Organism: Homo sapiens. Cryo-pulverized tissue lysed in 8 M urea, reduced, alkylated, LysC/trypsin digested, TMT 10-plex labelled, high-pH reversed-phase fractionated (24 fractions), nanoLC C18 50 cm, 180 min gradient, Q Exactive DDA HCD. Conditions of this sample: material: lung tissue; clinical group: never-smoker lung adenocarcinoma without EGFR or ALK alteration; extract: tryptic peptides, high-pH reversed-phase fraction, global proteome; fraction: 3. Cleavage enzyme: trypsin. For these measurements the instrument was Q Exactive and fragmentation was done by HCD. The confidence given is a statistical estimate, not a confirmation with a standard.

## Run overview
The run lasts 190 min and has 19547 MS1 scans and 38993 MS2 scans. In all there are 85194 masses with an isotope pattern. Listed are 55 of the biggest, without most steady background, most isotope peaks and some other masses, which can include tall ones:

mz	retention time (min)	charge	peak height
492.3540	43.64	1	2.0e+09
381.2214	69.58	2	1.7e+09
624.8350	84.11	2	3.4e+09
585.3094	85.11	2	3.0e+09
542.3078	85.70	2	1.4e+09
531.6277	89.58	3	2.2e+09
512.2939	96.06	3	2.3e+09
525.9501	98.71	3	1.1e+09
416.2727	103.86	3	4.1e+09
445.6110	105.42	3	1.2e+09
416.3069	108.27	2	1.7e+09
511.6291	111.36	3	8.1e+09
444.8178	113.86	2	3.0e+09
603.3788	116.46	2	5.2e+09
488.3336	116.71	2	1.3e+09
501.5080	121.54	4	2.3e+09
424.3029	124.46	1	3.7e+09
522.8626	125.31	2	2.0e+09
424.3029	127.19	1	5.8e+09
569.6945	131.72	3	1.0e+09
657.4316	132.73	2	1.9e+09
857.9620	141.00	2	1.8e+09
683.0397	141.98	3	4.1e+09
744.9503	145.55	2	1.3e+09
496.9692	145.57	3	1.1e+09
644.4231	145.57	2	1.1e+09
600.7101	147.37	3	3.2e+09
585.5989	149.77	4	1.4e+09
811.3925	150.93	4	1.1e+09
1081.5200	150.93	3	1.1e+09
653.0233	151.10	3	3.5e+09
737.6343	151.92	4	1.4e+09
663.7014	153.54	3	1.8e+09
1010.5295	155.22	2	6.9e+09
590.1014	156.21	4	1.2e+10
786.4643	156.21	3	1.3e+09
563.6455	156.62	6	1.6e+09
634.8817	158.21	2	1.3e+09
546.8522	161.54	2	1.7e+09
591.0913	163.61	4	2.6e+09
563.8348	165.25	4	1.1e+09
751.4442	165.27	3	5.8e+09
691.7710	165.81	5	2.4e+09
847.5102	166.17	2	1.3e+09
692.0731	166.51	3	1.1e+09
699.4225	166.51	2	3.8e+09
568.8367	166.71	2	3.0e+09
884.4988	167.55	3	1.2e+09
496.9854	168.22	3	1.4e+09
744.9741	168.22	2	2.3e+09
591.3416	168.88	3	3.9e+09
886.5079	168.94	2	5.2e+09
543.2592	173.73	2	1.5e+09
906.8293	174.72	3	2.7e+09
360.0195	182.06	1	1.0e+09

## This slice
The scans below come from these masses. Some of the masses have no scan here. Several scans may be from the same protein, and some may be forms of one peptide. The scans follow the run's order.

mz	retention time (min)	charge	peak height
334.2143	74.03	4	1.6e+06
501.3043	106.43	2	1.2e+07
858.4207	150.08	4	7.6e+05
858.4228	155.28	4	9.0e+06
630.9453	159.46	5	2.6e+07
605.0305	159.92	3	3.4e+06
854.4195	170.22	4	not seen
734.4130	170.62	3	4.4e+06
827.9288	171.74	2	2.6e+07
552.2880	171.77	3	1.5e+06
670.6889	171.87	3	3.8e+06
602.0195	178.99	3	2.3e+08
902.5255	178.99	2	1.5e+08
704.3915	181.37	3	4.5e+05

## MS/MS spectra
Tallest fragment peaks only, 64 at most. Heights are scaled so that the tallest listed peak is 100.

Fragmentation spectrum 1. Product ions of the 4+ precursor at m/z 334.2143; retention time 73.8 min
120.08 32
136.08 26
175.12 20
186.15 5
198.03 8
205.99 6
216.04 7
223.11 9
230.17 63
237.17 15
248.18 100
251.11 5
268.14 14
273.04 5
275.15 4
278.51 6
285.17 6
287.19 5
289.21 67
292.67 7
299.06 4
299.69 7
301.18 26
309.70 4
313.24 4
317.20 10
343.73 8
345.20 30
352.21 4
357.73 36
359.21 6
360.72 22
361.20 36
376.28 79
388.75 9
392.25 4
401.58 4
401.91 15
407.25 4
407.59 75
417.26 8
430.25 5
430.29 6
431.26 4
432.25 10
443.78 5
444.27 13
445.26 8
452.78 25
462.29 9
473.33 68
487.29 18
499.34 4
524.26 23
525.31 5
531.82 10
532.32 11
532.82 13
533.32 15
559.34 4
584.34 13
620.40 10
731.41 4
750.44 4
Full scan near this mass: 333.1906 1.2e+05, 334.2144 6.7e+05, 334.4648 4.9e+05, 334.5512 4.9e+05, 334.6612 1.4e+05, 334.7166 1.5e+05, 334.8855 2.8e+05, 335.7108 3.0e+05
Ion assignments: 376.28 [y1 +K[TMT6plex]], 473.33 [y2 +P], 237.17 [y2^2], 620.40 [y3 +F], 388.75 [y4^2 +R], 452.78 [y5^2 +Q], 430.29 [b2 +[TMT6plex]-LS], 357.73 [b4^2 +QR], 431.26 [b5^2 +F], 444.27 [y5-NH3^2], 487.29 [y6-H2O^2], 120.08 [imm F], 230.17 [tag ion]
Ranked matches:
1. [TMT6plex]-LSQRFPK[TMT6plex]	99%
Source protein: Albumin (ALB, P02768)

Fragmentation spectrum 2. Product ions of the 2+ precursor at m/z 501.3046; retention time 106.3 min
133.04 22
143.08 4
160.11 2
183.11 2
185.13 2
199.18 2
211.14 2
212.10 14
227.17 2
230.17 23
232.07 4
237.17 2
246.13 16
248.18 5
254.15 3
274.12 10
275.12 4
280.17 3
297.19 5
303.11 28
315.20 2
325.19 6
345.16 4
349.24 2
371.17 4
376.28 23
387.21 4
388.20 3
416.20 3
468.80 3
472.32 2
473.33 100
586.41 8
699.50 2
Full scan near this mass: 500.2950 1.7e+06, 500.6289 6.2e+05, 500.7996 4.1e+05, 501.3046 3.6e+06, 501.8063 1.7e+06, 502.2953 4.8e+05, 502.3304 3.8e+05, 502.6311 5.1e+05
Ion assignments: 376.28 [y1 +K[TMT6plex]], 473.33 [y2 +P], 586.41 [y3 +L], 699.50 [y4 +L], 143.08 [b2 +AA], 303.11 [b3 +C[Carbamidomethyl]], 416.20 [b4 +L], 275.12 [a3], 388.20 [a4], 199.18 [int. LL-CO], 211.14 [int. LP], 227.17 [int. LL], 232.07 [int. AC[Carbamidomethyl]], 246.13 [int. C[Carbamidomethyl]L-CO], 274.12 [int. C[Carbamidomethyl]L], 345.16 [int. AC[Carbamidomethyl]L], 387.21 [int. C[Carbamidomethyl]LL], 133.04 [imm C(cam)], 230.17 [tag ion]
Ranked matches:
1. AAC[Carbamidomethyl]LLPK[TMT6plex]	98%
Source protein: Albumin (ALB, P02768)

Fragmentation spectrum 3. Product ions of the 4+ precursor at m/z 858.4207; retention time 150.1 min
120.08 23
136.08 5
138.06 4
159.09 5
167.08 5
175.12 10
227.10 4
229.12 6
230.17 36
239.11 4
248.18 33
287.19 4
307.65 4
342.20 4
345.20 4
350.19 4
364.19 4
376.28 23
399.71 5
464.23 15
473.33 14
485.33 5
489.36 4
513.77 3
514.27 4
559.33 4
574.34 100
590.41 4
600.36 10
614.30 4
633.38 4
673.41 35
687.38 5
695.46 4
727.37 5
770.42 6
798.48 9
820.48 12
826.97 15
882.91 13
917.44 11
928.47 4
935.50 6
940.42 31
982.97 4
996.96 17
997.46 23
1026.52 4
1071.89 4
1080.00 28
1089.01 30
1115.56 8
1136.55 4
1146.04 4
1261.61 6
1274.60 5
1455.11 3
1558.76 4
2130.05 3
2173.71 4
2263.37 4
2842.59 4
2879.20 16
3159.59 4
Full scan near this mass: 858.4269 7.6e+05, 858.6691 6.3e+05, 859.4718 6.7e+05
Ion assignments: 376.28 [y1 +K[TMT6plex]], 574.34 [y3 +E[Dehydrated]S], 673.41 [y4 +V], 820.48 [y5 +F], 935.50 [y6 +D], 614.30 [b3 +[TMT6plex]-SHC[Carbamidomethyl]], 307.65 [b3^2], 727.37 [b4 +I], 364.19 [b4^2], 399.71 [b5^2 +A], 464.23 [b6^2 +E], 1026.52 [b7 +V], 513.77 [b7^2], 120.08 [imm F], 230.17 [tag ion], 514.27 [b7^2+i]
Ranked matches:
1. [TMT6plex]-SHC[Carbamidomethyl]IAEVENDEM[Oxidation]PADLPSLAADFVE[Dehydrated]SK[TMT6plex]	20%
2. [TMT6plex]-SHC[Carbamidomethyl]IAEVENDEM[Oxidation]PADLPSLAADFVES[Dehydrated]K[TMT6plex]	15%
Positional isomers that this scan does not fully resolve.
Source protein: Albumin (ALB, P02768), if the peptide is right

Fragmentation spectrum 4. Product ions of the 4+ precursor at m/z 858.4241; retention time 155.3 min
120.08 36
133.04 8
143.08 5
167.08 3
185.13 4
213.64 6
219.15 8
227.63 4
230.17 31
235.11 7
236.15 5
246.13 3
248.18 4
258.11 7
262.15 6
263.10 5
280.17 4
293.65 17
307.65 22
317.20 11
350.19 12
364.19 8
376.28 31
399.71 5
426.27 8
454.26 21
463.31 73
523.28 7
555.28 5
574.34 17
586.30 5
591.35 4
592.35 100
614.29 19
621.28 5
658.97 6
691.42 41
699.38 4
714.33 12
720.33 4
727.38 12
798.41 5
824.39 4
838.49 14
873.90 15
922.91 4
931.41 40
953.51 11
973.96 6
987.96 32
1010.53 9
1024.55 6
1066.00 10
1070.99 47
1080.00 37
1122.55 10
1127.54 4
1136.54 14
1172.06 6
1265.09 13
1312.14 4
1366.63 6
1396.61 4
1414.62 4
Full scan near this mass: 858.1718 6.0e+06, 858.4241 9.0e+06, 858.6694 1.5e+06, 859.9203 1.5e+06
Ion assignments: 376.28 [y1 +K[TMT6plex]], 463.31 [y2 +S], 592.35 [y3 +E], 691.42 [y4 +V], 838.49 [y5 +F], 953.51 [y6 +D], 1024.55 [y7 +A], 317.20 [b1 +[TMT6plex]-S], 454.26 [b2 +H], 227.63 [b2^2], 614.29 [b3 +C[Carbamidomethyl]], 307.65 [b3^2], 727.38 [b4 +I], 364.19 [b4^2], 798.41 [b5 +A], 399.71 [b5^2], 1366.63 [b10], 574.34 [y3-H2O], 426.27 [a2], 586.30 [a3], 699.38 [a4], 143.08 [int. AA], 185.13 [int. IA], 235.11 [int. DF-CO], 258.11 [int. AAD], 263.10 [int. DF], 555.28 [int. PSLAAD], 120.08 [imm F], 133.04 [imm C(cam)], 230.17 [tag ion]
Ranked matches:
1. [TMT6plex]-SHC[Carbamidomethyl]IAEVEND[Dehydrated]EM[Oxidation]PADLPSLAADFVESK[TMT6plex]	25%
2. [TMT6plex]-SHC[Carbamidomethyl]IAE[Dehydrated]VENDEM[Oxidation]PADLPSLAADFVESK[TMT6plex]	20%
3. [TMT6plex]-SHC[Carbamidomethyl]IAEVE[Dehydrated]NDEM[Oxidation]PADLPSLAADFVESK[TMT6plex]	20%
4. [TMT6plex]-SHC[Carbamidomethyl]IAEVENDEM[Oxidation]PAD[Dehydrated]LPSLAADFVESK[TMT6plex]	5%
Positional isomers that this scan does not fully resolve.
Source protein: Albumin (ALB, P02768), if the peptide is right

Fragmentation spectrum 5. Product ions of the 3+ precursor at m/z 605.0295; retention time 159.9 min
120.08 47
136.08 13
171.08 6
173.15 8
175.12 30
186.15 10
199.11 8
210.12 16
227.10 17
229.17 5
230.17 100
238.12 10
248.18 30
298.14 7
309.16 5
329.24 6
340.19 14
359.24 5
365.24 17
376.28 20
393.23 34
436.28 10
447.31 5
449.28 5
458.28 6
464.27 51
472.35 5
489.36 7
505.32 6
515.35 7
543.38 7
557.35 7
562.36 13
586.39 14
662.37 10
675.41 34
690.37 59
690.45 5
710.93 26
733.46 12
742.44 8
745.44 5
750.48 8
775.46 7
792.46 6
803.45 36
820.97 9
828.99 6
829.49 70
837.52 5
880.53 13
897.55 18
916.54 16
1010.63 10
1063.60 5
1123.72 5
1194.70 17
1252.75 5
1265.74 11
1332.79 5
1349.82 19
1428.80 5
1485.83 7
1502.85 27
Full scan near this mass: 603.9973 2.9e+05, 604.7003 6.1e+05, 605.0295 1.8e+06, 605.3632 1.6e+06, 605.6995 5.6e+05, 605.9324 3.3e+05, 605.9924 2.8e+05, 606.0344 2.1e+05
Ion assignments: 175.12 [y1 +R], 750.48 [y4 +FAK[TMT6plex]], 897.55 [y5 +F], 449.28 [y5^2], 1010.63 [y6 +L], 1123.72 [y7 +L], 562.36 [y7^2], 1252.75 [y8 +E], 1349.82 [y9 +P], 675.41 [y9^2], 710.93 [y10^2 +A], 393.23 [b1 +[TMT6plex]-Y], 464.27 [b2 +A], 690.37 [b4 +PE], 803.45 [b5 +L], 916.54 [b6 +L], 1063.60 [b7 +F], 515.35 [y2-NH3], 586.39 [y3-NH3], 733.46 [y4-NH3], 880.53 [y5-NH3], 1332.79 [y9-NH3], 365.24 [a1], 436.28 [a2], 662.37 [a4], 775.46 [a5], 199.11 [int. PE-CO], 227.10 [int. PE], 298.14 [int. APE], 340.19 [int. PEL], 120.08 [imm F], 136.08 [imm Y], 230.17 [tag ion]
Ranked matches:
1. [TMT6plex]-YAPELLFFAK[TMT6plex]R	99%
Source protein: Albumin (ALB, P02768)

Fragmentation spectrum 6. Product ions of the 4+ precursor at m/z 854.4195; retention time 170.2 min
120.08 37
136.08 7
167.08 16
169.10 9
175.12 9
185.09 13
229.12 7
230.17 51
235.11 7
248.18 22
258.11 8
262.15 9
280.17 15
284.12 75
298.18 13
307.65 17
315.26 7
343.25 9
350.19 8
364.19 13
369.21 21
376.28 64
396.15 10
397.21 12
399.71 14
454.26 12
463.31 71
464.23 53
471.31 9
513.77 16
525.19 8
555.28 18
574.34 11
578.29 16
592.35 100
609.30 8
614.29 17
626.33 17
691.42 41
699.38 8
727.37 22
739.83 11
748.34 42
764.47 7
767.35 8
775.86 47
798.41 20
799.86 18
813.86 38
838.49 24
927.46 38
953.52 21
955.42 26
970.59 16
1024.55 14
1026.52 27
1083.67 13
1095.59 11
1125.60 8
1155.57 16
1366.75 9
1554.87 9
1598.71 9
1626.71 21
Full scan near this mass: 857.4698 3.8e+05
Ion assignments: 376.28 [y1 +K[TMT6plex]], 463.31 [y2 +S], 592.35 [y3 +E], 691.42 [y4 +V], 838.49 [y5 +F], 953.52 [y6 +D], 1024.55 [y7 +A], 1095.59 [y8 +A], 454.26 [b2 +[TMT6plex]-SH], 614.29 [b3 +C[Carbamidomethyl]], 307.65 [b3^2], 727.37 [b4 +I], 364.19 [b4^2], 798.41 [b5 +A], 399.71 [b5^2], 927.46 [b6 +E], 464.23 [b6^2], 1026.52 [b7 +V], 513.77 [b7^2], 1155.57 [b8 +E], 578.29 [b8^2], 748.34 [b11^2 +ND[Dehydrated]E], 1626.71 [b12 +M], 813.86 [b12^2], 955.42 [b15^2 +PAD], 574.34 [y3-H2O], 739.83 [b11-NH3^2], 699.38 [a4], 1598.71 [a12], 167.08 [int. PS-H2O], 169.10 [int. PA], 185.09 [int. PS], 229.12 [int. EV], 258.11 [int. AAD], 280.17 [int. LPS-H2O], 284.12 [int. PAD], 298.18 [int. LPS], 369.21 [int. PSLA], 397.21 [int. PADL], 555.28 [int. PSLAAD], 120.08 [imm F], 230.17 [tag ion]
Ranked matches:
1. [TMT6plex]-SHC[Carbamidomethyl]IAEVEND[Dehydrated]EMPADLPSLAADFVESK[TMT6plex]	50%
2. [TMT6plex]-SHC[Carbamidomethyl]IAEVENDE[Dehydrated]MPADLPSLAADFVESK[TMT6plex]	40%
Positional isomers that this scan does not fully resolve.
Source protein: Albumin (ALB, P02768)

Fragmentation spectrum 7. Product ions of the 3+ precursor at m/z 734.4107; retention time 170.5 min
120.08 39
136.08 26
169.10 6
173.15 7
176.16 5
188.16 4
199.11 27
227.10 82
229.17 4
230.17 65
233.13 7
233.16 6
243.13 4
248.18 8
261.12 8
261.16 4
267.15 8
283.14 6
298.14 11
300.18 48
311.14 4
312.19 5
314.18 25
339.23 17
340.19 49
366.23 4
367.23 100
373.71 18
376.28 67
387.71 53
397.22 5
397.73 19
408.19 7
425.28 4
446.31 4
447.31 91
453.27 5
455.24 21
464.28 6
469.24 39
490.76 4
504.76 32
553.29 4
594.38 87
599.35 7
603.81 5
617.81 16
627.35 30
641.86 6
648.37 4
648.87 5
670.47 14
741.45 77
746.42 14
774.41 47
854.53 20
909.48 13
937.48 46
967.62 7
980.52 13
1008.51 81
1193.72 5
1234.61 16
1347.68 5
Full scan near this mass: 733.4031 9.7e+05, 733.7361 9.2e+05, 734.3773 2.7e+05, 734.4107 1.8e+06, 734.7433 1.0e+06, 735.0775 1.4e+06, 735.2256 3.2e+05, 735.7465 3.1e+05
Ion assignments: 376.28 [y1 +K[TMT6plex]], 447.31 [y2 +A], 594.38 [y3 +F], 741.45 [y4 +F], 854.53 [y5 +L], 967.62 [y6 +L], 1193.72 [y8 +PE], 367.23 [b1 +[TMT6plex]-H], 464.28 [b2 +P], 627.35 [b3 +Y], 314.18 [b3^2], 774.41 [b4 +F], 387.71 [b4^2], 937.48 [b5 +Y], 469.24 [b5^2], 1008.51 [b6 +A], 504.76 [b6^2], 553.29 [b7^2 +P], 1234.61 [b8 +E], 617.81 [b8^2], 1347.68 [b9 +L], 909.48 [y13-NH3^2], 339.23 [a1], 599.35 [a3], 746.42 [a4], 980.52 [a6], 169.10 [int. AP], 199.11 [int. PE-CO], 227.10 [int. PE], 233.13 [int. PY-CO], 233.16 [int. LF-CO], 243.13 [int. EL], 261.12 [int. PY], 261.16 [int. LF], 283.14 [int. YF-CO], 298.14 [int. APE], 311.14 [int. YF], 340.19 [int. PEL], 408.19 [int. PYF], 453.27 [int. PELL], 120.08 [imm F], 136.08 [imm Y], 230.17 [tag ion]
Ranked matches:
1. [TMT6plex]-HPYFYAPELLFFAK[TMT6plex]	99%
Source protein: Albumin (ALB, P02768)

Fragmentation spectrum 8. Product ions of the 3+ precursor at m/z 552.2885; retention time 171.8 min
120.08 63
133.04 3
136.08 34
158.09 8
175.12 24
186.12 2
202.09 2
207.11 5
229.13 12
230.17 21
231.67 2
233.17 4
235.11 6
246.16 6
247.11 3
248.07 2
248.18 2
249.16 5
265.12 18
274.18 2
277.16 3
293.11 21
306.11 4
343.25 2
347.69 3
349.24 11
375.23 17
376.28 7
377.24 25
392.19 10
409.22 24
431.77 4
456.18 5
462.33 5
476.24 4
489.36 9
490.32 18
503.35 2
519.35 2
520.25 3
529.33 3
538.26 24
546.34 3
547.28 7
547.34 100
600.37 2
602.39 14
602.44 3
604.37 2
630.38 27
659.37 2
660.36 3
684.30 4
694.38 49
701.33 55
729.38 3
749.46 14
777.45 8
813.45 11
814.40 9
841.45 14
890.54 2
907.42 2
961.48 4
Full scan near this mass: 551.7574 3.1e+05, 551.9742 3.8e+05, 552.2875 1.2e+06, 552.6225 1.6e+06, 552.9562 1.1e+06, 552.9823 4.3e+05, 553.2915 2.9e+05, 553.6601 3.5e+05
Ion assignments: 175.12 [y1 +R], 246.16 [y2 +A], 409.22 [y3 +Y], 538.26 [y4 +E], 701.33 [y5 +Y], 961.48 [y7 +FL], 377.24 [b1 +[TMT6plex]-F], 490.32 [b2 +L], 547.34 [b3 +G], 694.38 [b4 +M[Oxidation]], 841.45 [b5 +F], 158.09 [y1-NH3], 229.13 [y2-NH3], 392.19 [y3-NH3], 520.25 [y4-H2O], 684.30 [y5-NH3], 529.33 [b3-H2O], 630.38 [b4-CH4SO], 777.45 [b5-CH4SO], 890.54 [b6-CH4SO], 349.24 [a1], 462.33 [a2], 519.35 [a3], 813.45 [a5], 207.11 [int. YA-CO], 235.11 [int. YA], 249.16 [int. LY-CO], 265.12 [int. YE-CO], 277.16 [int. LY], 293.11 [int. YE], 456.18 [int. YEY], 120.08 [imm F], 136.08 [imm Y], 230.17 [tag ion]
Ranked matches:
1. [TMT6plex]-FLGM[Oxidation]FLYEYAR	99%
Source protein: Albumin (ALB, P02768)

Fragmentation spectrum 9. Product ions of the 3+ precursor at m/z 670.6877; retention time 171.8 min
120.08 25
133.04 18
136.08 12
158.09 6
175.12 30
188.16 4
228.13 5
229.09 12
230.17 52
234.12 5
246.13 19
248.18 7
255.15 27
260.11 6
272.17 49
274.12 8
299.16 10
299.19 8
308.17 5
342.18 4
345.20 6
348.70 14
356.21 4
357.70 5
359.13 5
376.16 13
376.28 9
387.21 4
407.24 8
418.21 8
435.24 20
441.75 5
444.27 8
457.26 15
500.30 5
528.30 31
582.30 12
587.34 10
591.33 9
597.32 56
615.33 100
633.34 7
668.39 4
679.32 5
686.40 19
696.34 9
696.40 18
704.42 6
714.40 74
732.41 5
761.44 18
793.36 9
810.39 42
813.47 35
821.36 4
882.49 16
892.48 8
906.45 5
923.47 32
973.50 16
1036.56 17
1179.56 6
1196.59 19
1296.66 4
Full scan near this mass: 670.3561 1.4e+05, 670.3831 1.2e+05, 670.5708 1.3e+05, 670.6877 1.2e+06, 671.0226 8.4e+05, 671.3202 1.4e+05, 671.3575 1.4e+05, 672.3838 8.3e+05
Ion assignments: 175.12 [y1 +R], 345.20 [b1 +[TMT6plex]-D], 444.27 [b2 +V], 591.33 [b3 +F], 704.42 [b4 +L], 761.44 [b5 +G], 892.48 [b6 +M], 158.09 [y1-NH3], 686.40 [b4-H2O], 120.08 [imm F], 136.08 [imm Y], 230.17 [tag ion]
Ranked matches:
1. [TMT6plex]-DVFLGMFLYEYARR isolated at M+1	80%
Source protein: Albumin (ALB, P02768), if the peptide is right

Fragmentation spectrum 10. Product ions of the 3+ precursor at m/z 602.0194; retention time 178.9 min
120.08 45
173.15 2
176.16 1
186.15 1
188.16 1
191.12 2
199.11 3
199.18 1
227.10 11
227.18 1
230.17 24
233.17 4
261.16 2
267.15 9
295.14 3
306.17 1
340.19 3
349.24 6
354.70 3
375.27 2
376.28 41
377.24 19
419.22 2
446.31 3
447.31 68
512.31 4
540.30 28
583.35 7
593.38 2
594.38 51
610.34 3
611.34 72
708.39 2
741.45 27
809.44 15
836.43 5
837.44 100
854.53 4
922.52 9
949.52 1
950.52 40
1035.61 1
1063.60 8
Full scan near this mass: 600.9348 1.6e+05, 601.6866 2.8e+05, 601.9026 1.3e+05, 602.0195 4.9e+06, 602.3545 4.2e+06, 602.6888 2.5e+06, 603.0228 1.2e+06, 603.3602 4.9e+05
Against scan 7, the neutral mass is about 397.17 Da lighter. The peaks in common include that scan's y1, y2, y3, y4 and y5. Shifted by that mass: that scan's b4 to 377.24 (b1 here), b5 to 540.30 (b2 here), b6 to 611.34 (b3 here), b8 to 837.44 (b5 here), b9 to 950.52 (b6 here).
Ion assignments: 376.28 [y1 +K[TMT6plex]], 447.31 [y2 +A], 594.38 [y3 +F], 741.45 [y4 +F], 854.53 [y5 +L], 377.24 [b1 +[TMT6plex]-F], 540.30 [b2 +Y], 611.34 [b3 +A], 708.39 [b4 +P], 837.44 [b5 +E], 950.52 [b6 +L], 1063.60 [b7 +L], 349.24 [a1], 512.31 [a2], 583.35 [a3], 809.44 [a5], 922.52 [a6], 1035.61 [a7], 199.11 [int. PE-CO], 199.18 [int. LL-CO], 227.10 [int. PE], 227.18 [int. LL], 233.17 [int. LF-CO], 261.16 [int. LF], 267.15 [int. FF-CO], 295.14 [int. FF], 340.19 [int. PEL], 120.08 [imm F], 230.17 [tag ion]
Ranked matches:
1. [TMT6plex]-FYAPELLFFAK[TMT6plex]	99%
Source protein: Albumin (ALB, P02768)

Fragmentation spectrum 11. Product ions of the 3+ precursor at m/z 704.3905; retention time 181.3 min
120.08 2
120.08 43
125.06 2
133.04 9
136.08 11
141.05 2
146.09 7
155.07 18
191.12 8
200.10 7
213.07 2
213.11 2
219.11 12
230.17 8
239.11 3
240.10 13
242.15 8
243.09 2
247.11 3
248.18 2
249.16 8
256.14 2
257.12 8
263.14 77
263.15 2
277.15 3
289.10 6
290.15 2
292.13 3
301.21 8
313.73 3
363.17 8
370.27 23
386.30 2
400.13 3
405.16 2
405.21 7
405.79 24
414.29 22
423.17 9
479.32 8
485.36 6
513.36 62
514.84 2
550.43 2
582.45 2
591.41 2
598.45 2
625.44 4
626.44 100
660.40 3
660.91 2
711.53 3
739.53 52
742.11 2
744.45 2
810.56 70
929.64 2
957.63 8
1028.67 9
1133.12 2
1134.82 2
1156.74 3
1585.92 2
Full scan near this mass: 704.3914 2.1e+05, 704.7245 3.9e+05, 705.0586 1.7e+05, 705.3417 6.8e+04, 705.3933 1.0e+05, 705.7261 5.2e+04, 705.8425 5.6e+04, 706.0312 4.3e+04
Ion assignments: 263.14 [y2 +PF], 423.17 [y3 +C[Carbamidomethyl]], 301.21 [b1 +[TMT6plex]-A], 414.29 [b2 +L], 513.36 [b3 +V], 626.44 [b4 +L], 739.53 [b5 +I], 810.56 [b6 +A], 957.63 [b7 +F], 1028.67 [b8 +A], 1156.74 [b9 +Q], 405.16 [y3-H2O], 386.30 [a2], 485.36 [a3], 598.45 [a4], 711.53 [a5], 929.64 [a7], 191.12 [int. AF-CO], 200.10 [int. AQ], 219.11 [int. AF], 242.15 [int. LQ], 249.16 [int. YL-CO], 257.12 [int. QQ], 277.15 [int. YL], 289.10 [int. QC[Carbamidomethyl]], 290.15 [int. AFA], 292.13 [int. QY], 363.17 [int. AQY], 405.21 [int. QYL], 120.08 [imm F], 133.04 [imm C(cam)], 136.08 [imm Y], 230.17 [tag ion]
Ranked matches:
1. [TMT6plex]-ALVLIAFAQYLQQC[Carbamidomethyl]PF	99%
Source protein: Albumin (ALB, P02768)

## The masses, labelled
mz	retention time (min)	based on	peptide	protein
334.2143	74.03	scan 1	[TMT6plex]-LSQRFPK[TMT6plex]	ALB
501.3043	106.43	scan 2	AAC[Carbamidomethyl]LLPK[TMT6plex]	ALB
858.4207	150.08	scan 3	[TMT6plex]-SHC[Carbamidomethyl]IAEVENDEM[Oxidation]PADLPSLAADFVE[Dehydrated]SK[TMT6plex] (only a guess)	ALB, if the peptide is right
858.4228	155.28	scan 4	[TMT6plex]-SHC[Carbamidomethyl]IAEVEND[Dehydrated]EM[Oxidation]PADLPSLAADFVESK[TMT6plex] (only a guess)	ALB, if the peptide is right
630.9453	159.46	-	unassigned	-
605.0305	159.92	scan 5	[TMT6plex]-YAPELLFFAK[TMT6plex]R	ALB
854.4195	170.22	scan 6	[TMT6plex]-SHC[Carbamidomethyl]IAEVEND[Dehydrated]EMPADLPSLAADFVESK[TMT6plex] (site uncertain)	ALB
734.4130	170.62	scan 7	[TMT6plex]-HPYFYAPELLFFAK[TMT6plex]	ALB
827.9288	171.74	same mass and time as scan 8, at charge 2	[TMT6plex]-FLGM[Oxidation]FLYEYAR	ALB
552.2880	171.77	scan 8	[TMT6plex]-FLGM[Oxidation]FLYEYAR	ALB
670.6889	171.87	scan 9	[TMT6plex]-DVFLGMFLYEYARR isolated at M+1 (uncertain)	ALB, if the peptide is right
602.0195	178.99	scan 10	[TMT6plex]-FYAPELLFFAK[TMT6plex]	ALB
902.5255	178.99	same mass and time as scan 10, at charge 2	[TMT6plex]-FYAPELLFFAK[TMT6plex]	ALB
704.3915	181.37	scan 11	[TMT6plex]-ALVLIAFAQYLQQC[Carbamidomethyl]PF	ALB

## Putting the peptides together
- Scans 1, 2, 5, 6, 7, 8, 10 and 11: 8 peptides of Albumin (ALB, P02768). These scans cover residues 45-60, 170-184, 199-205, 243-249, 311-337 and 350-360 of its 609 residues. Scans 3, 4 and 9 may belong here too.